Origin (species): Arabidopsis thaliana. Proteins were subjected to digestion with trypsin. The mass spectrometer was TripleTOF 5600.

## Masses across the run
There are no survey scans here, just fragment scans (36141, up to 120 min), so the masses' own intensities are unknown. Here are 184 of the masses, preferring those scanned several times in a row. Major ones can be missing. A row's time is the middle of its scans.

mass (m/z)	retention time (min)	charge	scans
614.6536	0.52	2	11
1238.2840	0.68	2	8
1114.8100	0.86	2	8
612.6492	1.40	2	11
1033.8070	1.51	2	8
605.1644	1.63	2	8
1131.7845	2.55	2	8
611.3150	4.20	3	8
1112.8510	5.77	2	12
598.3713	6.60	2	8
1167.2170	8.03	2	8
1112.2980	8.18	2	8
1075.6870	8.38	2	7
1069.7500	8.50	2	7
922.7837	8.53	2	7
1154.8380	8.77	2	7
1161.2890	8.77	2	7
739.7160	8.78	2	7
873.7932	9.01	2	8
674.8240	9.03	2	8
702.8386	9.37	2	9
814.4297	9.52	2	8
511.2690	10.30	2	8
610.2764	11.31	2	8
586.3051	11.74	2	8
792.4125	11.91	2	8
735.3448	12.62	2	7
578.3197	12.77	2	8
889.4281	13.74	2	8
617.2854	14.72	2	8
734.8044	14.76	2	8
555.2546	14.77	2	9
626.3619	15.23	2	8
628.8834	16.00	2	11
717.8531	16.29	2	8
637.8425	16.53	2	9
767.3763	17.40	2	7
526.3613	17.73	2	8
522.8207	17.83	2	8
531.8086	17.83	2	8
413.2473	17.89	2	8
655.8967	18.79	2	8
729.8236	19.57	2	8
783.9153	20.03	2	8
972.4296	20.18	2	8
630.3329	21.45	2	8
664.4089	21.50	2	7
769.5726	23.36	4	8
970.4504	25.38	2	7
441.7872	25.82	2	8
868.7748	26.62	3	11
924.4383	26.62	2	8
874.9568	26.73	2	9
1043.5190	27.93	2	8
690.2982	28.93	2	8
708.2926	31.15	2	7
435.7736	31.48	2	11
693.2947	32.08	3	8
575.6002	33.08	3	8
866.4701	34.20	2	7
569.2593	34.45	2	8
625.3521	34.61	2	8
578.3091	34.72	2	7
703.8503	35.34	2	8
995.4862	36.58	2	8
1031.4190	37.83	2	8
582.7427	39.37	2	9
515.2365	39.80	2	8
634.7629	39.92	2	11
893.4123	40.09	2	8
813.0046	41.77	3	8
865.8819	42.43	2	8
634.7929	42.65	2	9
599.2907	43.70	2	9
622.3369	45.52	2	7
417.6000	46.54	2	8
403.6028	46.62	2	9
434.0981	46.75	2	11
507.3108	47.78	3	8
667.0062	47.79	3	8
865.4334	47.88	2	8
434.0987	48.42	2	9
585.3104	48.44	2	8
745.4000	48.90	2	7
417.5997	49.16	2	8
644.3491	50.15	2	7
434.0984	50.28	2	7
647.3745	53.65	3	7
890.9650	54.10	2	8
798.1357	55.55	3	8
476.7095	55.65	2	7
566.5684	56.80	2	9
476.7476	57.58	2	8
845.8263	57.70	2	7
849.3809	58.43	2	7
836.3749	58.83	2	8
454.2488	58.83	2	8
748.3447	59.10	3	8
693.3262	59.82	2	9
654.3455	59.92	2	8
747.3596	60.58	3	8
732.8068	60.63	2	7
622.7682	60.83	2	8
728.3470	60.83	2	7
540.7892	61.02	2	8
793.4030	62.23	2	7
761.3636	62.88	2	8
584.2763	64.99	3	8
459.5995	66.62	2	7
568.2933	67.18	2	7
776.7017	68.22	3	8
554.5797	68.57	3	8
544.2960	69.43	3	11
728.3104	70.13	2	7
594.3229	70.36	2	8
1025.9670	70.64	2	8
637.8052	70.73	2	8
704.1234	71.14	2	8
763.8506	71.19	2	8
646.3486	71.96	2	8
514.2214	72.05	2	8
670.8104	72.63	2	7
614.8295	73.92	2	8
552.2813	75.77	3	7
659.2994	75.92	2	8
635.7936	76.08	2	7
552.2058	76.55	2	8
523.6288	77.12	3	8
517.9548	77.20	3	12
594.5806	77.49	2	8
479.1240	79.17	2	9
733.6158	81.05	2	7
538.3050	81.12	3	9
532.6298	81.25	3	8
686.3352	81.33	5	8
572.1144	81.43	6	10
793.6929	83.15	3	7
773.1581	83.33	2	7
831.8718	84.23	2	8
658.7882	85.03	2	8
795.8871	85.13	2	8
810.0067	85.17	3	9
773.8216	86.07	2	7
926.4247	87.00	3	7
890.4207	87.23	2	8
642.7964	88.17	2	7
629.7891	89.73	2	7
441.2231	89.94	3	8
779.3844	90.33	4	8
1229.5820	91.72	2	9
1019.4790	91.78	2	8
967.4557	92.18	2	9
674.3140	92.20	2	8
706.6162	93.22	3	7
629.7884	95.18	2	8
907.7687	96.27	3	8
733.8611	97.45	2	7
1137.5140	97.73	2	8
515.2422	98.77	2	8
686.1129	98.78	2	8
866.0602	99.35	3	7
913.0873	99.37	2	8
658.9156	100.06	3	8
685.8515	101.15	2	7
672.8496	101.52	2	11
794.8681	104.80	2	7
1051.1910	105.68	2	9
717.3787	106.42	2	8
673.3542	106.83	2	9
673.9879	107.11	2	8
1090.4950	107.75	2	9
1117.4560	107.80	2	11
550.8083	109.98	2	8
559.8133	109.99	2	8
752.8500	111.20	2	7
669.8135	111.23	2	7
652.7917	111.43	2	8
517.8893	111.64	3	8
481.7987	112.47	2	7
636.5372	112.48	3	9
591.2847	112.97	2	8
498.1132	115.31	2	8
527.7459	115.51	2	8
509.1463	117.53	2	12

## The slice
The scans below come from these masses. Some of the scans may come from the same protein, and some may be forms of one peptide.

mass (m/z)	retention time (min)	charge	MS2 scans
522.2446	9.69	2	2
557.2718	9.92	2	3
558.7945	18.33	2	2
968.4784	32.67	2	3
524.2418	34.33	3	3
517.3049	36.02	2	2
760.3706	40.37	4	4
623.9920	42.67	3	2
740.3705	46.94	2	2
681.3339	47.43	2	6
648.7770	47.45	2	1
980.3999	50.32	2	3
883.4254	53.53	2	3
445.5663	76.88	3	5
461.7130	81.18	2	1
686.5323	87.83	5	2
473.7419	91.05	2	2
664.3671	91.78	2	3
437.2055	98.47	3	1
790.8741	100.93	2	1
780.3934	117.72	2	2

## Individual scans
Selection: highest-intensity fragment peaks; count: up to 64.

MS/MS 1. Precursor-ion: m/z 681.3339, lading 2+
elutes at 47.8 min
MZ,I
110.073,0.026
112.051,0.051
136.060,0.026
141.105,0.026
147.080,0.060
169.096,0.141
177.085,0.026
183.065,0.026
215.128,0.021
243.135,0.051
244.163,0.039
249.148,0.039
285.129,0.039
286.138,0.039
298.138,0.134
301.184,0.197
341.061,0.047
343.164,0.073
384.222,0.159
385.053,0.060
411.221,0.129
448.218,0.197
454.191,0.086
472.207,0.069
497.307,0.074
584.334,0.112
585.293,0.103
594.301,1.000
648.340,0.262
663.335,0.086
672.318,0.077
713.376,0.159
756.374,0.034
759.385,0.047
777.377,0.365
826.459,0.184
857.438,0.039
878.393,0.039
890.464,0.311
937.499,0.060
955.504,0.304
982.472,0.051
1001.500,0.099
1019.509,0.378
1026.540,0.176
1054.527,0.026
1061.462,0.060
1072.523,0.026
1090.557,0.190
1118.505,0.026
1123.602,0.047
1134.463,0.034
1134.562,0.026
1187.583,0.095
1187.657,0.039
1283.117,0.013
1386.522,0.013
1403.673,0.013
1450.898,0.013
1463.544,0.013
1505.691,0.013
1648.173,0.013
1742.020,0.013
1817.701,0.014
Labelled peaks:
mz,ion
244.163,y_2 +PK
301.184,y_3 +G
448.218,y_4 +M[+15.9949]
648.340,y_6 +SL
777.377,y_7 +E
890.464,y_8 +L
1019.509,y_9 +E
1090.557,y_10 +A
1187.583,y_11 +P
594.301,y_11++
343.164,b_4
472.207,b_5 +E
585.293,b_6 +L
1061.462,b_10
1118.505,b_11 +G
384.222,y_4-CH4SO
497.307,y_5-CH4SO
759.385,y_7-H2O
955.504,y_9-CH4SO
1001.500,y_9-H2O
1026.540,y_10-CH4SO
1072.523,y_10-H2O
1123.602,y_11-CH4SO
454.191,b_5-H2O
672.318,precursor-H2O++
169.096,int(PA)
243.135,int(EL)
298.138,int(PAE)
411.221,int(PAEL)
Suggested sequence: SSPAELESLM[+15.9949]GPK, high
Protein: Glycine cleavage system H protein 1, mitochondrial (GDH1, P25855)

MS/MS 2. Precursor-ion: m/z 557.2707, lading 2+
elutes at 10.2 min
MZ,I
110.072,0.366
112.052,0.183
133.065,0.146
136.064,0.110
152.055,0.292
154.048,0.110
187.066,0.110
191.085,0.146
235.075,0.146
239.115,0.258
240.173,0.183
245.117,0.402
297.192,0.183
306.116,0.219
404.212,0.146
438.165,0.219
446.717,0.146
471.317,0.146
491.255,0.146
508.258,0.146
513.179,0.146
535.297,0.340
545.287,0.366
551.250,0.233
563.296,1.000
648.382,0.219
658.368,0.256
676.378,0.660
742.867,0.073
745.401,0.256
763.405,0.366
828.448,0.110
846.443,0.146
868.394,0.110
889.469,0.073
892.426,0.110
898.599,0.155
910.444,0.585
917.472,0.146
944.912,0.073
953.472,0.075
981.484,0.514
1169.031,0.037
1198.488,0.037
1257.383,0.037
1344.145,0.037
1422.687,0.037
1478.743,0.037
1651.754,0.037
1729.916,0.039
Labelled peaks: nothing assigned
Suggested sequence: unknown

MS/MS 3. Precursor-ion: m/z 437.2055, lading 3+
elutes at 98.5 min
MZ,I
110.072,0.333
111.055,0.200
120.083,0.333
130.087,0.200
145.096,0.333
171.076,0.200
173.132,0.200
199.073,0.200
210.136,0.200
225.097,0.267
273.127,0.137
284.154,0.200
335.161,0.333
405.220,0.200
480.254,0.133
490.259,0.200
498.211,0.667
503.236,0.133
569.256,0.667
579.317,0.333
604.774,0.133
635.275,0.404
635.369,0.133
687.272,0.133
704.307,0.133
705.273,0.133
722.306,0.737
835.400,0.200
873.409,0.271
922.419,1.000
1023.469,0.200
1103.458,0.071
Labelled peaks:
mz,ion
498.211,y_3 +YC[+57.0215]R
635.275,y_4 +H
722.306,y_5 +S
835.400,y_6 +L
922.419,y_7 +S
1023.469,y_8 +T
569.256,y_9++ +N
604.774,y_10++ +A
704.307,y_5-H2O
705.273,y_5-NH3
503.236,y_8-H2O++
145.096,a_2
225.097,int(SH)
110.072,imm(H)
Suggested sequence: TANTSLSHYC[+57.0215]R, fairly high
Protein: Ribulose bisphosphate carboxylase large chain (rbcL, O03042)

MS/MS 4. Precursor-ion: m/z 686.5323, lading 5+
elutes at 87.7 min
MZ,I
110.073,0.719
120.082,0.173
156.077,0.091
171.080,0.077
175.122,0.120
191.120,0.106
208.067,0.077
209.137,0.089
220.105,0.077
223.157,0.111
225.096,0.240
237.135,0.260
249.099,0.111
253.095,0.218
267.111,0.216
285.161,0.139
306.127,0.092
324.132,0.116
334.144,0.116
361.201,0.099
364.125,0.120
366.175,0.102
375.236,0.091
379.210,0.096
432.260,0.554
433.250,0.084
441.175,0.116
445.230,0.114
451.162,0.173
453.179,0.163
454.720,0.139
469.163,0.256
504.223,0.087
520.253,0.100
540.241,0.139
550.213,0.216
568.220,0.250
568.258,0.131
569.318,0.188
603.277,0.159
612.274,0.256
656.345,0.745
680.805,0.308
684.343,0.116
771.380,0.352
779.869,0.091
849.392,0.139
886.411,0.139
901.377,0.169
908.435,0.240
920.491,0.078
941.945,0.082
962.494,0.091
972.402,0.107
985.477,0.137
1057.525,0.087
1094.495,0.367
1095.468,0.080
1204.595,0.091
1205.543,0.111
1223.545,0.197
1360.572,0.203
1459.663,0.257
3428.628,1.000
Labelled peaks:
mz,ion
175.122,y_1 +R
375.236,y_3 +SI
432.260,y_4 +G
569.318,y_5 +H
285.161,y_5++
656.345,y_6 +S
771.380,y_7 +D
908.435,y_8 +H
454.720,y_8++
1094.495,y_10 +GE
1223.545,y_11 +E
612.274,y_11++
1360.572,y_12 +H
680.805,y_12++
1459.663,y_13 +V
779.869,y_14++ +V
520.253,y_14+++
469.163,b_4
901.377,b_8
972.402,b_9 +A
886.411,b_16++
985.477,b_18++ +VV
1205.543,y_11-H2O
603.277,y_11-H2O++
941.945,y_17-NH3++
451.162,b_4-H2O
441.175,a_4
3428.628,precursor
225.096,int(SH)
237.135,int(HV)
249.099,int(HE-H2O)
253.095,int(N[+0.9840]H)
267.111,int(HE)
324.132,int(HEG)
366.175,int(VHE)
379.210,int(HIQ)
445.230,int(IGHH)
110.073,imm(H)
120.082,imm(F)
Suggested sequence: SEN[+0.9840]HVFADAIGHHIQNVVVHEGEHDSHGSIR, fairly high
Protein: AT4G23670 protein (At4g23670, Q9SUR0)

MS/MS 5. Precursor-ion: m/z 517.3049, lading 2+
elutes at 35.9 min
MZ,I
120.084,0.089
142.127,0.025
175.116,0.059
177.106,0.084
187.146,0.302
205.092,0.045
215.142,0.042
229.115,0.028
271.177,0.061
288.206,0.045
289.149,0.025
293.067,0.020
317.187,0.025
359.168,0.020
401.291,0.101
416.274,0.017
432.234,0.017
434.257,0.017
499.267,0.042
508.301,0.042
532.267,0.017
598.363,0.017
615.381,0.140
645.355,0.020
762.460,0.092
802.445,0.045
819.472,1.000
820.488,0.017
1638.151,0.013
Labelled peaks:
mz,ion
175.116,y_1 +R
288.206,y_2 +L
401.291,y_3 +L
615.381,y_5 +VD
762.460,y_6 +F
819.472,y_7 +G
215.142,b_2 +TL
271.177,y_2-NH3
598.363,y_5-NH3
802.445,y_7-NH3
187.146,a_2
508.301,precursor-H2O++
120.084,imm(F)
Suggested sequence: TLGFVDLLR, high
Protein: Ribulose bisphosphate carboxylase large chain (rbcL, O03042)

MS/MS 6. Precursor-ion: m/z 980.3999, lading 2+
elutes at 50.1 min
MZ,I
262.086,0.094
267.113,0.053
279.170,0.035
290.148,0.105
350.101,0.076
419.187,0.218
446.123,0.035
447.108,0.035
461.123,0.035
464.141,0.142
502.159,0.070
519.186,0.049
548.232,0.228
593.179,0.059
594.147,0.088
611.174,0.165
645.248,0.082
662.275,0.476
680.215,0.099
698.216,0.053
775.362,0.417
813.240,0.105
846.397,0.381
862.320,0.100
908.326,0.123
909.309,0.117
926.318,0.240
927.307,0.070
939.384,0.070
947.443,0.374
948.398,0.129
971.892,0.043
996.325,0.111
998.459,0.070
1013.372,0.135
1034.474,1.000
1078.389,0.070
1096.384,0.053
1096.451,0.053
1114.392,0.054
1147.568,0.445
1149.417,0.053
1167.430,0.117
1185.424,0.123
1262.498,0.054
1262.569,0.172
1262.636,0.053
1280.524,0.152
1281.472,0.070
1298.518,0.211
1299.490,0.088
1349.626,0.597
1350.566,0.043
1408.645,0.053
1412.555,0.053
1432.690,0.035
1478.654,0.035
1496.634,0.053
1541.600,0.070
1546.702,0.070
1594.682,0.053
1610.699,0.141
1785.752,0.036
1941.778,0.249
Labelled peaks:
mz,ion
290.148,y_2 +DR
419.187,y_3 +E
548.232,y_4 +E
662.275,y_5 +N
775.362,y_6 +L
846.397,y_7 +A
947.443,y_8 +T
1034.474,y_9 +S
1147.568,y_10 +L
1262.569,y_11 +D
1349.626,y_12 +S
1496.634,y_13 +M[+15.9949]
1610.699,y_14 +N
350.101,b_3 +DSM[+15.9949]
464.141,b_4 +N
611.174,b_5 +M[+15.9949]
698.216,b_6 +S
813.240,b_7 +D
926.318,b_8 +L
1013.372,b_9 +S
1114.392,b_10 +T
1185.424,b_11 +A
1298.518,b_12 +L
1412.555,b_13 +N
1541.600,b_14 +E
645.248,y_5-NH3
1478.654,y_13-H2O
1546.702,y_14-CH4SO
593.179,b_5-H2O
594.147,b_5-NH3
680.215,b_6-H2O
862.320,b_8-CH4SO
908.326,b_8-H2O
909.309,b_8-NH3
996.325,b_9-NH3
1096.384,b_10-H2O
1167.430,b_11-H2O
1280.524,b_12-H2O
1281.472,b_12-NH3
948.398,precursor-CH4SO++
971.892,precursor-NH3++
262.086,int(M[+15.9949]N)
Suggested sequence: DSM[+15.9949]NM[+15.9949]SDLSTALNEEDR, high
Protein: Nucleosome assembly protein 1;2 (NAP1;2, Q9ZUP3)

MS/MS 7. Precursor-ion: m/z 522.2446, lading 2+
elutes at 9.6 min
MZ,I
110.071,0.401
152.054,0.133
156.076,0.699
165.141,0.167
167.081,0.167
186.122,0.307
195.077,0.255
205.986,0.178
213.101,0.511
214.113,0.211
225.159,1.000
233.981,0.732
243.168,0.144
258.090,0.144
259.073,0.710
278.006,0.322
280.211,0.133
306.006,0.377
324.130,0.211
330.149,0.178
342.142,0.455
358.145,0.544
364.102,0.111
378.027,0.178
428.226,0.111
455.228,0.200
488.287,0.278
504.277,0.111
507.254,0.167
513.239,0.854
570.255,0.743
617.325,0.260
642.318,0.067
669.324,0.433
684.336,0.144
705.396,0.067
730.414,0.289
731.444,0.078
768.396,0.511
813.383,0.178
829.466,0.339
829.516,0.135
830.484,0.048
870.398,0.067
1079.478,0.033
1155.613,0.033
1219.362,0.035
Labelled peaks:
mz,ion
156.076,y_1 +H
213.101,y_2 +G
342.142,y_3 +E
455.228,y_4 +I
570.255,y_5 +D
669.324,y_6 +V
768.396,y_7 +V
324.130,y_3-H2O
258.090,b_2-H2O
259.073,b_2-NH3
358.145,b_3-NH3
684.336,b_6-H2O
813.383,b_7-H2O
870.398,b_8-H2O
513.239,precursor-H2O++
110.071,imm(H)
Suggested sequence: QM[+15.9949]VVDIEGH, high
Protein: AT4G23670 protein (At4g23670, Q9SUR0)

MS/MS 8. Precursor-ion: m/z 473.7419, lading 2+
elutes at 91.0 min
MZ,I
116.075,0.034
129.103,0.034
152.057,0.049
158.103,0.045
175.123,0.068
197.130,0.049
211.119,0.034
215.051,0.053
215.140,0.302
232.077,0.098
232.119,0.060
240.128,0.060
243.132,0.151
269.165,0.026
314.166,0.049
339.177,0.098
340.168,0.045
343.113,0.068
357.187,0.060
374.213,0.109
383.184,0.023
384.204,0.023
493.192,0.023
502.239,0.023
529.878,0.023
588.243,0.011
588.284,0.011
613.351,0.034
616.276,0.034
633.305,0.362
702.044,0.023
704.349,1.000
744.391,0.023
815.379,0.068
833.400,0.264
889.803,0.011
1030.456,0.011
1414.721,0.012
Labelled peaks:
mz,ion
374.213,y_3 +QAR
633.305,y_5 +C[+57.0215]V
704.349,y_6 +A
833.400,y_7 +E
243.132,b_2 +LE
314.166,b_3 +A
357.187,y_3-NH3
616.276,y_5-NH3
815.379,y_7-H2O
215.140,a_2
Suggested sequence: LEAC[+57.0215]VQAR, high
Protein: Ribulose bisphosphate carboxylase large chain (rbcL, O03042)

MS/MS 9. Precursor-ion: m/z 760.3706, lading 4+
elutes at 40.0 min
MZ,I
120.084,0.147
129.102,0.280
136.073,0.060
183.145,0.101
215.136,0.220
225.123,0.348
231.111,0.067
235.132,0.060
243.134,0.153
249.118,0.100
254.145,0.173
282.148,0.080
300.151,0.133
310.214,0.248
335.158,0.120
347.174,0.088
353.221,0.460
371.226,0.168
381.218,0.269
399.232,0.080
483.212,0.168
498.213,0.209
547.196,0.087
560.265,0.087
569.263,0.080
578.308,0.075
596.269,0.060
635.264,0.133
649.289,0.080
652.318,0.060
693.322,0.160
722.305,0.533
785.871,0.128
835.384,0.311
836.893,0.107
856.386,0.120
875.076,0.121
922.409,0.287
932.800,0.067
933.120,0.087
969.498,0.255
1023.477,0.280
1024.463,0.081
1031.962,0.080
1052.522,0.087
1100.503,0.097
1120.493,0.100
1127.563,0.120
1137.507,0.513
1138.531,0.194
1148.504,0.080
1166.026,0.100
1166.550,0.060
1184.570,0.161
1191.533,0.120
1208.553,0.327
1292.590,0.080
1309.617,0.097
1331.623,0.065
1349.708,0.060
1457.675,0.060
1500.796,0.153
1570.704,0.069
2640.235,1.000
Compared with scan 3, this peptide measures about 1728.86 Da heavier. Shared peaks include that scan's y_3, y_4, y_5, y_6, y_7, y_8 and y_9++.
Labelled peaks:
mz,ion
498.213,y_3 +YC[+57.0215]R
635.264,y_4 +H
722.305,y_5 +S
835.384,y_6 +L
922.409,y_7 +S
1023.477,y_8 +T
1137.507,y_9 +N
569.263,y_9++
1208.553,y_10 +A
1309.617,y_11 +T
1570.704,y_14 +GGF
785.871,y_14++
1031.962,y_18++
1100.503,y_19++ +H
1166.026,y_20++ +M
2640.235,y_23 +PIV
243.134,b_2 +EL
300.151,b_3 +G
399.232,b_4 +V
1120.493,y_9-NH3
560.265,y_9-H2O++
1191.533,y_10-NH3
596.269,y_10-NH3++
1292.590,y_11-NH3
225.123,b_2-H2O
282.148,b_3-H2O
381.218,b_4-H2O
1349.708,b_12-H2O
215.136,a_2
310.214,int(VPI)
547.196,int(MHDY)
578.308,int(PIVMH)
120.084,imm(F)
Suggested sequence: ELGVPIVMHDYLTGGFTANTSLSHYC[+57.0215]R, high
Protein: Ribulose bisphosphate carboxylase large chain (rbcL, O03042)

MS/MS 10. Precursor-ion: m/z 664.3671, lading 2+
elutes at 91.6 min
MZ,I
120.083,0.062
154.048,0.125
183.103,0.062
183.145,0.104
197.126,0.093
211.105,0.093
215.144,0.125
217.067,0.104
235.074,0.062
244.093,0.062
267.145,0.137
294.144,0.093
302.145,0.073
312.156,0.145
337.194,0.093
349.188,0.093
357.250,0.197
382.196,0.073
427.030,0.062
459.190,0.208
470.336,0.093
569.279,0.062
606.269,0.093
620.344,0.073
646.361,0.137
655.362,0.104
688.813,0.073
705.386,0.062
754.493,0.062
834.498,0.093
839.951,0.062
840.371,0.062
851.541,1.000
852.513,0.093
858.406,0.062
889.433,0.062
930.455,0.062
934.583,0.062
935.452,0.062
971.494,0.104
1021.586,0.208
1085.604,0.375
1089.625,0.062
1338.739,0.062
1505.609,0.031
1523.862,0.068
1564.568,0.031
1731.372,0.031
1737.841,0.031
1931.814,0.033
Labelled peaks:
mz,ion
357.250,y_3 +PLK
470.336,y_4 +L
754.493,y_7 +NGL
851.541,y_8 +P
1085.604,y_10 +SM[+15.9949]
858.406,b_8
971.494,b_9 +L
834.498,y_8-NH3
312.156,b_3-H2O
459.190,b_4-H2O
655.362,precursor-H2O++
217.067,int(SM[+15.9949]-H2O)
235.074,int(SM[+15.9949])
Suggested sequence: EISM[+15.9949]PNGLLPLK, fairly high
Protein: hypothetical protein (AT9943_LOCUS759, A0A5S9TFP6)

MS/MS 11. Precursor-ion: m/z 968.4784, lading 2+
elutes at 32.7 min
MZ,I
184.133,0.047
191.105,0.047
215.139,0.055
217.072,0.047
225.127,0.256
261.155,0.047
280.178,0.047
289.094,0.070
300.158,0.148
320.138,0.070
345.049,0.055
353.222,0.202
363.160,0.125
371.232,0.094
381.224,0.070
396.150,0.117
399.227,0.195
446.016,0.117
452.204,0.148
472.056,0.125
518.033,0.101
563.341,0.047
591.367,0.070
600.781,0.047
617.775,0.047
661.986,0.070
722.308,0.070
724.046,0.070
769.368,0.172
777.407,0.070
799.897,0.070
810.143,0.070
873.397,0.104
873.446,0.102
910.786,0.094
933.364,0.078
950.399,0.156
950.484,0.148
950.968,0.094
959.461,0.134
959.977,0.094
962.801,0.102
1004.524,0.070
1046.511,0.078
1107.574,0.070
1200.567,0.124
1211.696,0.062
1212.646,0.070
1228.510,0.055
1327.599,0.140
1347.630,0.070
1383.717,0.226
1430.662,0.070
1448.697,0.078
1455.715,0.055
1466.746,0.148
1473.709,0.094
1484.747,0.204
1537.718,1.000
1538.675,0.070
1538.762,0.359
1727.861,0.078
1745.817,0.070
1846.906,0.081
Compared with scan 9, this peptide measures about 1102.51 Da lighter. The peaks in common include that scan's b_3 and b_4. Moved by the same mass: that scan's y_23 to 1537.718 (y_14 here).
Labelled peaks:
mz,ion
191.105,y_2 +TA
1228.510,y_11
1327.599,y_12 +V
1537.718,y_14 +PI
769.368,y_14++
300.158,b_3 +ELG
399.227,b_4 +V
1383.717,b_12
1484.747,b_13 +T
799.897,b_15++ +GG
873.446,b_16++ +F
1846.906,b_17 +T
225.127,b_2-H2O
1466.746,b_13-H2O
1727.861,b_16-H2O
215.139,a_2
371.232,a_4
959.461,precursor-H2O++
959.977,precursor-NH3++
Suggested sequence: ELGVPIVM[+15.9949]HDYLTGGFTA, fairly high
Protein: Ribulose bisphosphate carboxylase large chain (rbcL, O03042)

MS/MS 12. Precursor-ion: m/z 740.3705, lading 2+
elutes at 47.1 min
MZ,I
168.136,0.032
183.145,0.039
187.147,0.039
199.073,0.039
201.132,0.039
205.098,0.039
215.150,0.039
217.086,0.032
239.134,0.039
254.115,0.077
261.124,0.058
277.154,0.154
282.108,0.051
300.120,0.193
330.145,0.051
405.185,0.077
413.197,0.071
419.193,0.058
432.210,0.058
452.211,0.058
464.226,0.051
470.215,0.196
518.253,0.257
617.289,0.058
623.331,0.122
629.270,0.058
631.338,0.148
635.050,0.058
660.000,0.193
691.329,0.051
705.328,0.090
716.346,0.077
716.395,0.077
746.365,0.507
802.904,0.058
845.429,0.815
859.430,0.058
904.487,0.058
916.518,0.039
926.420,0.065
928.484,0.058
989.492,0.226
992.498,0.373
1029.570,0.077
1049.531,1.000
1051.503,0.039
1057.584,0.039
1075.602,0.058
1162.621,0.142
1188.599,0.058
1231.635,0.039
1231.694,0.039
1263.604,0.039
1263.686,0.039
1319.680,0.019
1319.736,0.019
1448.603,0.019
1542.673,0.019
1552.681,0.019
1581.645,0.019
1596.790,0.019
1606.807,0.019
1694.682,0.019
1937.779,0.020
Labelled peaks:
mz,ion
518.253,y_4
631.338,y_5 +L
746.365,y_6 +D
845.429,y_7 +V
992.498,y_8 +F
1049.531,y_9 +G
1162.621,y_10 +L
217.086,b_2 +ES
623.331,y_11-H2O++
199.073,b_2-H2O
300.120,b_3-H2O
413.197,b_4-H2O
617.289,b_6-H2O
205.098,int(GF)
419.193,int(GFVD)
Suggested sequence: ESTLGFVDLLRDD, high
Protein: Ribulose bisphosphate carboxylase large chain (rbcL, O03042)

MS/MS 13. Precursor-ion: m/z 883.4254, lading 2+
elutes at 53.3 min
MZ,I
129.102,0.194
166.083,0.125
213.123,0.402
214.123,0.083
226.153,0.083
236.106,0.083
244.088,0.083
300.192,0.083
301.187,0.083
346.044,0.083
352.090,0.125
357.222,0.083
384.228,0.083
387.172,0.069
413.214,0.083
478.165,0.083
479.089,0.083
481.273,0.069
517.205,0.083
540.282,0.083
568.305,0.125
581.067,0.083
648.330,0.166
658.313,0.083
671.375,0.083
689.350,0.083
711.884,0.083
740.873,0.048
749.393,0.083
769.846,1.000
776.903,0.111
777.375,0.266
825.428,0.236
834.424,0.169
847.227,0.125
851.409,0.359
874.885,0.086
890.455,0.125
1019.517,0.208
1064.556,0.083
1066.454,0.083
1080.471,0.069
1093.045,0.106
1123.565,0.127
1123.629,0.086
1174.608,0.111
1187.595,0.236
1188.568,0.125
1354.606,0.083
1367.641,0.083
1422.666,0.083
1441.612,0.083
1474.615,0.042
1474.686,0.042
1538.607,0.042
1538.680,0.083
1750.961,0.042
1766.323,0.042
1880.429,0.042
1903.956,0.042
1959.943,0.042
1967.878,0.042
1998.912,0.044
Compared with scan 1, this peptide measures about 404.18 Da heavier. Shared peaks include that scan's y_3, y_6, y_7, y_8, y_9 and y_11.
Labelled peaks:
mz,ion
301.187,y_3 +GPK
648.330,y_6 +SLM[+15.9949]
777.375,y_7 +E
890.455,y_8 +L
1019.517,y_9 +E
1187.595,y_11 +PA
1354.606,y_12 +S[+79.9663]
1441.612,y_13 +S
1538.680,y_14 +P
769.846,y_14++
129.102,y_1-H2O
226.153,y_2-H2O
1474.686,y_14-CH4SO
481.273,b_5-H3PO4
834.424,precursor-H3PO4++
352.090,int(PSS[+79.9663])
Suggested sequence: VKPSS[+79.9663]PAELESLM[+15.9949]GPK, fairly high; else VKPS[+79.9663]SPAELESLM[+15.9949]GPK, very low
These differ only in where the modification sits.
Protein: Glycine cleavage system H protein 1, mitochondrial (GDH1, P25855)

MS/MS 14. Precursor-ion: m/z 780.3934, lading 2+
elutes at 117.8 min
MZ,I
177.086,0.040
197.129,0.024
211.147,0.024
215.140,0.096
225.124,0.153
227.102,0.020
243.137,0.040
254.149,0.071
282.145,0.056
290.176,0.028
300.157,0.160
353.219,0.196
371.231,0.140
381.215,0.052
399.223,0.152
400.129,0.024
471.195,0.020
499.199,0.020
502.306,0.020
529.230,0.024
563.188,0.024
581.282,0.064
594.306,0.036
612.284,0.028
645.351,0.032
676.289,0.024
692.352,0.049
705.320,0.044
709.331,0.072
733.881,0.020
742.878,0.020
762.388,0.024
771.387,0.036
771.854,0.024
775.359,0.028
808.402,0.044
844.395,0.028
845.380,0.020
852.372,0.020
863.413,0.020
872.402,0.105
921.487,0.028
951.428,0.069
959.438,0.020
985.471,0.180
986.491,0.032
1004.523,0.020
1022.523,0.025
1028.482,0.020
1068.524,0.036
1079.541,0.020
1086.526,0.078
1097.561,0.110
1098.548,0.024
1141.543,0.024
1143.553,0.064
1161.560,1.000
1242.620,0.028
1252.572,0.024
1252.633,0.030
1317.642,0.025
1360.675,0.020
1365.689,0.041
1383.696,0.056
Compared with scan 11, this peptide measures about 376.17 Da lighter. The peaks in common include that scan's b_3, b_4 and b_12. Shifted by that mass, divided by the ion's charge: that scan's y_12 to 951.428 (y_8 here), y_14 to 1161.560 (y_10 here), y_14++ to 581.282 (y_10++ here).
Labelled peaks:
mz,ion
177.086,y_2 +TG
290.176,y_3 +L
705.320,y_6 +HDY
852.372,y_7 +M[+15.9949]
951.428,y_8 +V
1161.560,y_10 +PI
581.282,y_10++
1317.642,y_12 +GV
243.137,b_2 +EL
300.157,b_3 +G
399.223,b_4 +V
1383.696,b_12
692.352,b_12++
742.878,b_13++ +T
1097.561,y_10-CH4SO
1143.553,y_10-H2O
1242.620,y_11-H2O
225.124,b_2-H2O
282.145,b_3-H2O
381.215,b_4-H2O
1365.689,b_12-H2O
733.881,b_13-H2O++
215.140,a_2
371.231,a_4
771.387,precursor-H2O++
197.129,int(VP)
254.149,int(GVP)
400.129,int(M[+15.9949]HD)
499.199,int(VM[+15.9949]HD)
563.188,int(M[+15.9949]HDY)
594.306,int(PIVM[+15.9949]H)
709.331,int(PIVM[+15.9949]HD)
Suggested sequence: ELGVPIVM[+15.9949]HDYLTG, high
Protein: Ribulose bisphosphate carboxylase large chain (rbcL, O03042)

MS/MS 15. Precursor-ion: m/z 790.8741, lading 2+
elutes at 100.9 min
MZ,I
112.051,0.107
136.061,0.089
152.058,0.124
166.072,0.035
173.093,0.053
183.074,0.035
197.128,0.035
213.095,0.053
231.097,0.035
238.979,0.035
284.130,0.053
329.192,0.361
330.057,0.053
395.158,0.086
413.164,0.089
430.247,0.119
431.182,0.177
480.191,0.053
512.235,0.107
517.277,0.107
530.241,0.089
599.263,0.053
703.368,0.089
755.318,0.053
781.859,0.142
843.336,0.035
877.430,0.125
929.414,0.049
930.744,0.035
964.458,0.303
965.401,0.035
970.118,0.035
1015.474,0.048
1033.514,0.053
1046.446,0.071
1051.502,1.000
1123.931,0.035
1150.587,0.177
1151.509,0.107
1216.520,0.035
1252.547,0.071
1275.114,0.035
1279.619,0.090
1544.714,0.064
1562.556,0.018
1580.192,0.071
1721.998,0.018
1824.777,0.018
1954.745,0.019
Labelled peaks:
mz,ion
329.192,y_3 +PGR
430.247,y_4 +T
517.277,y_5 +S
703.368,y_7 +SV
877.430,y_9 +SS
964.458,y_10 +S
1051.502,y_11 +S
1150.587,y_12 +V
1279.619,y_13 +E
431.182,b_4
530.241,b_5 +V
965.401,b_10
1151.509,b_12 +VS
1252.547,b_13 +T
183.074,b_2-H2O
413.164,b_4-H2O
512.235,b_5-H2O
599.263,b_6-H2O
1046.446,b_11-H2O
173.093,a_2
781.859,precursor-H2O++
231.097,int(TE)
Suggested sequence: EATEVSSSSSVSTPGR, high
Protein: hypothetical protein (AN1_LOCUS6189, A0A654EN28)

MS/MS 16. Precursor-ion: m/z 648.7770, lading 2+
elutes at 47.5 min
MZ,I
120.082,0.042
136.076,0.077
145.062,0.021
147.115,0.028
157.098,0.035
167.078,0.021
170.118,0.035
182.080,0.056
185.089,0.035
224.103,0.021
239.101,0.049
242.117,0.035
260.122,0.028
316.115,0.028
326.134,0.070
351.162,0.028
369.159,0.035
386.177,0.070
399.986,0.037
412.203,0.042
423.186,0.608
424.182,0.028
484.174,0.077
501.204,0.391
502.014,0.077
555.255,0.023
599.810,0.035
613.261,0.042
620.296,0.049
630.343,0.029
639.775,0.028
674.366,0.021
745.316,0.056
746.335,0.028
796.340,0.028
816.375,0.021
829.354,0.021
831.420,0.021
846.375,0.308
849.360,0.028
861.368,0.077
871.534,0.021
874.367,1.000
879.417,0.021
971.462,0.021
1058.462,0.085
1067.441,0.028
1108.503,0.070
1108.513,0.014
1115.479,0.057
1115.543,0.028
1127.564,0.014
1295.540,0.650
Labelled peaks:
mz,ion
182.080,y_1 +Y
239.101,y_2 +G
326.134,y_3 +S
423.186,y_4 +P
796.340,y_7 +FPE
386.177,b_3 +RND
501.204,b_4 +D
745.316,b_6 +FP
874.367,b_7 +E
1058.462,b_9 +PS
1115.479,b_10 +G
484.174,b_4-NH3
846.375,a_7
639.775,precursor-H2O++
120.082,imm(F)
136.076,imm(Y)
Suggested sequence: RNDDFPEPSGY, high
Protein: AT4G23670 protein (At4g23670, Q9SUR0)

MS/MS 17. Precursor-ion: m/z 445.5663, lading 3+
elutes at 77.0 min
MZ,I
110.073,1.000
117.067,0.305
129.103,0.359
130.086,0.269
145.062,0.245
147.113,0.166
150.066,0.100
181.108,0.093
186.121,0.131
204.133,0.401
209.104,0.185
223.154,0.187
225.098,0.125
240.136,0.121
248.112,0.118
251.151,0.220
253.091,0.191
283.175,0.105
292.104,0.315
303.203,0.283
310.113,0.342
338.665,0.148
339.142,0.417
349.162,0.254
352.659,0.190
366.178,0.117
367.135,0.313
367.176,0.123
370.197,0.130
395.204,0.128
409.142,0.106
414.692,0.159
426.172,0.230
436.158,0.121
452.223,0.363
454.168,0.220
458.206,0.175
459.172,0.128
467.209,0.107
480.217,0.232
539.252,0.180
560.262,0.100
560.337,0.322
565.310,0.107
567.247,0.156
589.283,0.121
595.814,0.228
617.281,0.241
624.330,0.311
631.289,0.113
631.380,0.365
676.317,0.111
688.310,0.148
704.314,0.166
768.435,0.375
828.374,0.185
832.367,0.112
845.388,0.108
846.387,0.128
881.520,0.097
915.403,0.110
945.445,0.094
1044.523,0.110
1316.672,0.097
Labelled peaks:
mz,ion
147.113,y_1 +K
204.133,y_2 +G
303.203,y_3 +V
560.337,y_6 +GTV
631.380,y_7 +A
768.435,y_8 +H
881.520,y_9 +I
595.814,y_12++ +GDH
624.330,y_13++ +G
145.062,b_2 +SG
454.168,b_5 +GDH
567.247,b_6 +I
704.314,b_7 +H
352.659,b_7++
832.367,b_9 +AG
467.209,b_10++ +T
129.103,y_1-H2O
130.086,y_1-NH3
186.121,y_2-H2O
436.158,b_5-H2O
915.403,b_10-H2O
458.206,b_10-H2O++
117.067,a_2
426.172,a_5
539.252,a_6
676.317,a_7
181.108,int(HA-CO)
209.104,int(HA)
223.154,int(HI-CO)
225.098,int(DH-CO)
251.151,int(HI)
253.091,int(DH)
310.113,int(GDH)
366.178,int(DHI)
367.135,int(GGDH)
110.073,imm(H)
Suggested sequence: SGGDHIHAGTVVGK, high
Protein: Ribulose bisphosphate carboxylase large chain (rbcL, O03042)

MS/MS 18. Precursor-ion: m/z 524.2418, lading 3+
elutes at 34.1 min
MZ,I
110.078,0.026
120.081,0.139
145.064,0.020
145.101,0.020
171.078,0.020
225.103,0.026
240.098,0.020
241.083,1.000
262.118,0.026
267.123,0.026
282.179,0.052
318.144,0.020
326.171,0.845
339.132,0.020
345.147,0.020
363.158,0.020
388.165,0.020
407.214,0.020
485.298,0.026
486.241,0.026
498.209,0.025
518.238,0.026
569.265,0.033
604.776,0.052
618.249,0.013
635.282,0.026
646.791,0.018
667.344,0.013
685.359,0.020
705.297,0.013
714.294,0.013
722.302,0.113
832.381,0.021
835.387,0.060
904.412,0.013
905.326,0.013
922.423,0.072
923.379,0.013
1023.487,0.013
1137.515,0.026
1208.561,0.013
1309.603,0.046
Relative to scan 3, the neutral mass is about 261.11 Da heavier. Shared peaks include that scan's y_3, y_4, y_5, y_6, y_7, y_8, y_9++ and y_10++.
Labelled peaks:
mz,ion
498.209,y_3 +YC[+57.0215]R
635.282,y_4 +H
318.144,y_4++
722.302,y_5 +S
835.387,y_6 +L
922.423,y_7 +S
1023.487,y_8 +T
1137.515,y_9 +N
569.265,y_9++
1208.561,y_10 +A
604.776,y_10++
1309.603,y_11 +T
262.118,b_3 +GGF
618.249,y_4-NH3
904.412,y_7-H2O
646.791,y_11-NH3++
832.381,b_9-NH3
518.238,precursor-H2O+++
388.165,int(SHY)
120.081,imm(F)
Suggested sequence: GGFTANTSLSHYC[+57.0215]R, high
Protein: Ribulose bisphosphate carboxylase large chain (rbcL, O03042)

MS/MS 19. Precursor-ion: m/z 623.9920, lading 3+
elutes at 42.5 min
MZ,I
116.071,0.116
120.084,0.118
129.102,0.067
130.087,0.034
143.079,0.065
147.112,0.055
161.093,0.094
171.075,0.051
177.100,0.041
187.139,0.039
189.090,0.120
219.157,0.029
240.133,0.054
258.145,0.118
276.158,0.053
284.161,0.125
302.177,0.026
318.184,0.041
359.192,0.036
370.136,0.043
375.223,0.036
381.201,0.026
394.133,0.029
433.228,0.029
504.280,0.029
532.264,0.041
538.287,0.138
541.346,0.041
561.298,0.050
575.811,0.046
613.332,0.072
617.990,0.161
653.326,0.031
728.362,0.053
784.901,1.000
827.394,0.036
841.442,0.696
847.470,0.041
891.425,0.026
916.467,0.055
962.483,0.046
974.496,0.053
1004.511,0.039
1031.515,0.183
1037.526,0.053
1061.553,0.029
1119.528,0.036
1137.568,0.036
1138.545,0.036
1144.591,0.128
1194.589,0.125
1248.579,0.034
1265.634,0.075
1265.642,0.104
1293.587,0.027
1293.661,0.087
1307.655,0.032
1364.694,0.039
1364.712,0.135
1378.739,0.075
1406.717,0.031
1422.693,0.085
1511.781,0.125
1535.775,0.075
Labelled peaks:
mz,ion
147.112,y_1 +K
276.158,y_2 +E
375.223,y_3 +V
538.287,y_4 +Y
653.326,y_5 +D
1037.526,y_8 +LRD
575.811,y_9++ +L
1265.634,y_10 +D
1364.712,y_11 +V
1511.781,y_12 +F
784.901,y_13++ +G
841.442,y_14++ +L
561.298,y_14+++
189.090,b_2 +ST
302.177,b_3 +L
359.192,b_4 +G
129.102,y_1-H2O
130.087,y_1-NH3
258.145,y_2-H2O
171.075,b_2-H2O
284.161,b_3-H2O
161.093,a_2
617.990,precursor-H2O+++
318.184,int(LGF)
120.084,imm(F)
Suggested sequence: STLGFVDLLRDDYVEK, high
Protein: Ribulose bisphosphate carboxylase large chain (rbcL, O03042)

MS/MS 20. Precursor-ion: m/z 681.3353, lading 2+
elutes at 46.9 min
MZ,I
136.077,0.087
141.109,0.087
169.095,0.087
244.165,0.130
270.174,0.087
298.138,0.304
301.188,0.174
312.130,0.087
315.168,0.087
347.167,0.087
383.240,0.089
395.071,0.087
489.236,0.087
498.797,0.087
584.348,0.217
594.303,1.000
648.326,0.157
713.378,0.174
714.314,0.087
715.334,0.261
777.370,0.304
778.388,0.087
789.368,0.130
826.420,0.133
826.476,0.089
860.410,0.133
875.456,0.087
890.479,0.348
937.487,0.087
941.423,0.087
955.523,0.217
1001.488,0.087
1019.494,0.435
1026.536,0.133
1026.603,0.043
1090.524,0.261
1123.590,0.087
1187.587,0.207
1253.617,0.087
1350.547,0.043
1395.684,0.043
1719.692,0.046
The same precursor as scan 1. Recurring here: that scan's y_2, y_3, y_6, y_7, y_8, y_9, y_11 and y_11++.
Labelled peaks:
mz,ion
244.165,y_2 +PK
301.188,y_3 +G
648.326,y_6 +SLM[+15.9949]
777.370,y_7 +E
890.479,y_8 +L
1019.494,y_9 +E
1090.524,y_10 +A
1187.587,y_11 +P
594.303,y_11++
714.314,b_7
713.378,y_7-CH4SO
1001.488,y_9-H2O
1026.536,y_10-CH4SO
1123.590,y_11-CH4SO
169.095,int(PA)
298.138,int(PAE)
Suggested sequence: SSPAELESLM[+15.9949]GPK, high
Protein: Glycine cleavage system H protein 1, mitochondrial (GDH1, P25855)

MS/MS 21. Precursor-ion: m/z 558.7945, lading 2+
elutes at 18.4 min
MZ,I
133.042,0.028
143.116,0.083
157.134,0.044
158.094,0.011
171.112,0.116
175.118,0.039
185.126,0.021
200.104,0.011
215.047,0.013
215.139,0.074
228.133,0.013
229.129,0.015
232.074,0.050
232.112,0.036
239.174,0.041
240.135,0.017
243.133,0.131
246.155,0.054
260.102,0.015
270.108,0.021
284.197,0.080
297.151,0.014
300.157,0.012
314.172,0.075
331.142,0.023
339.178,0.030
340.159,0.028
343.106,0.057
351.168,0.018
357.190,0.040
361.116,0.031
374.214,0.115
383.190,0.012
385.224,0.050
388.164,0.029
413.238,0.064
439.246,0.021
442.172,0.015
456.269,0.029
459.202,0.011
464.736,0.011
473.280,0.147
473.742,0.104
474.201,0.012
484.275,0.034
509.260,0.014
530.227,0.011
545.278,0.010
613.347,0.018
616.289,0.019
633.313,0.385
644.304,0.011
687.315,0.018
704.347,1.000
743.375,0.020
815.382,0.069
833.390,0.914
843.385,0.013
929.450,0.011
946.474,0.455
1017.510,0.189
Against scan 8, the neutral mass is about 170.11 Da heavier. The peaks in common include scan 8's y_3, y_5, y_6 and y_7. Shifted by that mass: scan 8's b_2 to 413.238 (b_4 here), b_3 to 484.275 (b_5 here).
Labelled peaks:
mz,ion
175.118,y_1 +R
246.155,y_2 +A
374.214,y_3 +Q
473.280,y_4 +V
633.313,y_5 +C[+57.0215]
704.347,y_6 +A
833.390,y_7 +E
946.474,y_8 +L
473.742,y_8++
1017.510,y_9 +A
509.260,y_9++
171.112,b_2 +VA
284.197,b_3 +L
413.238,b_4 +E
484.275,b_5 +A
644.304,b_6 +C[+57.0215]
743.375,b_7 +V
158.094,y_1-NH3
229.129,y_2-NH3
357.190,y_3-NH3
616.289,y_5-NH3
815.382,y_7-H2O
929.450,y_8-NH3
464.736,y_8-H2O++
143.116,a_2
200.104,int(QA)
215.139,int(LE-CO)
228.133,int(VQ)
232.074,int(AC[+57.0215])
243.133,int(LE)
314.172,int(ALE)
331.142,int(AC[+57.0215]V)
343.106,int(EAC[+57.0215]-H2O)
361.116,int(EAC[+57.0215])
388.164,int(C[+57.0215]VQ)
459.202,int(AC[+57.0215]VQ)
474.201,int(LEAC[+57.0215])
133.042,imm(C(cam))
Suggested sequence: VALEAC[+57.0215]VQAR, high
Protein: Ribulose bisphosphate carboxylase large chain (rbcL, O03042)

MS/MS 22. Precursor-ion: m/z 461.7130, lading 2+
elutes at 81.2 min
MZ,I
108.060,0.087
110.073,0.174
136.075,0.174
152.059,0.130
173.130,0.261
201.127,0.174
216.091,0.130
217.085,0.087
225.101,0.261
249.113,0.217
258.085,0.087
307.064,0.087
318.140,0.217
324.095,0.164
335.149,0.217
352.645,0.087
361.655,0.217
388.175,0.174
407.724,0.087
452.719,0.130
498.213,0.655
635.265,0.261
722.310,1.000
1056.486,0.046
Compared with scan 3, this peptide measures about 387.18 Da lighter. The peaks in common include that scan's y_3, y_4 and y_5.
Labelled peaks:
mz,ion
335.149,y_2 +C[+57.0215]R
498.213,y_3 +Y
635.265,y_4 +H
318.140,y_4++
722.310,y_5 +S
361.655,y_5++
201.127,b_2 +SL
352.645,y_5-H2O++
173.130,a_2
110.073,imm(H)
136.075,imm(Y)
Suggested sequence: SLSHYC[+57.0215]R, fairly high
Protein: Ribulose bisphosphate carboxylase large chain (rbcL, O03042)

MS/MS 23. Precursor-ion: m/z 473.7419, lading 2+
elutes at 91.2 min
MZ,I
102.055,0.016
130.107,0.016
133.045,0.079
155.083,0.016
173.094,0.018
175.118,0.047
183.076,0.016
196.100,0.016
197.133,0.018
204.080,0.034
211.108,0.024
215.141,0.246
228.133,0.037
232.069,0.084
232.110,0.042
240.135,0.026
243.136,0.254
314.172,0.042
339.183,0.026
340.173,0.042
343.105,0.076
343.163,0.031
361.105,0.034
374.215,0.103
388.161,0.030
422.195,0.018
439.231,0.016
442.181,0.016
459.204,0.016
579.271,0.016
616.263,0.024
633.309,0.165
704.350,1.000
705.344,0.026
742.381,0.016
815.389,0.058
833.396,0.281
Same precursor as scan 8 and at about the same time. Recurring here: scan 8's b_2, b_3, y_3, y_5, y_6 and y_7.
Labelled peaks:
mz,ion
175.118,y_1 +R
374.215,y_3 +QA
633.309,y_5 +C[+57.0215]V
704.350,y_6 +A
833.396,y_7 +E
243.136,b_2 +LE
314.172,b_3 +A
815.389,y_7-H2O
215.141,a_2
228.133,int(VQ)
459.204,int(AC[+57.0215]VQ)
102.055,imm(E)
133.045,imm(C(cam))
Suggested sequence: LEAC[+57.0215]VQAR, high
Protein: Ribulose bisphosphate carboxylase large chain (rbcL, O03042)

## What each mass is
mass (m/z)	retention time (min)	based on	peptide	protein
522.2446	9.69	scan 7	QM[+15.9949]VVDIEGH	AT4G23670 protein (Q9SUR0)
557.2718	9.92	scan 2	unlabelled	-
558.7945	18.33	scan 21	VALEAC[+57.0215]VQAR	rbcL
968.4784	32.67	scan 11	ELGVPIVM[+15.9949]HDYLTGGFTA	rbcL
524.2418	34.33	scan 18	GGFTANTSLSHYC[+57.0215]R	rbcL
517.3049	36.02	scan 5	TLGFVDLLR	rbcL
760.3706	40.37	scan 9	ELGVPIVMHDYLTGGFTANTSLSHYC[+57.0215]R	rbcL
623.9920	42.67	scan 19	STLGFVDLLRDDYVEK	rbcL
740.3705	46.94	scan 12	ESTLGFVDLLRDD	rbcL
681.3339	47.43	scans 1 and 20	SSPAELESLM[+15.9949]GPK	GDH1
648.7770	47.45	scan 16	RNDDFPEPSGY	AT4G23670 protein (Q9SUR0)
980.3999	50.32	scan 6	DSM[+15.9949]NM[+15.9949]SDLSTALNEEDR	NAP1;2
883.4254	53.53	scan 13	VKPSS[+79.9663]PAELESLM[+15.9949]GPK (site uncertain)	GDH1
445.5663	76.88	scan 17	SGGDHIHAGTVVGK	rbcL
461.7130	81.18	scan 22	SLSHYC[+57.0215]R	rbcL
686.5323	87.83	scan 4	SEN[+0.9840]HVFADAIGHHIQNVVVHEGEHDSHGSIR	AT4G23670 protein (Q9SUR0)
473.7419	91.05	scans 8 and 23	LEAC[+57.0215]VQAR	rbcL
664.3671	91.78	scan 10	EISM[+15.9949]PNGLLPLK	hypothetical protein (A0A5S9TFP6)
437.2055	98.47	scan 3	TANTSLSHYC[+57.0215]R	rbcL
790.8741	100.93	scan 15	EATEVSSSSSVSTPGR	hypothetical protein (A0A654EN28)
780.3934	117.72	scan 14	ELGVPIVM[+15.9949]HDYLTG	rbcL

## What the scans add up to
- Scans 1, 13 and 20: 2 peptides of Glycine cleavage system H protein 1, mitochondrial (GDH1, P25855). These scans cover residues 137-152 of its 165 residues.
- Scans 3, 5, 8, 9, 11, 12, 14, 17, 18, 19, 21, 22 and 23: 12 peptides of Ribulose bisphosphate carboxylase large chain (rbcL, O03042). These scans cover residues 259-285, 321-334, 340-356 and 422-431 of its 479 residues.
- Scans 4, 7 and 16: 3 peptides of AT4G23670 protein (At4g23670, Q9SUR0). These scans cover residues 26-56, 123-133 and 139-147 of its 151 residues.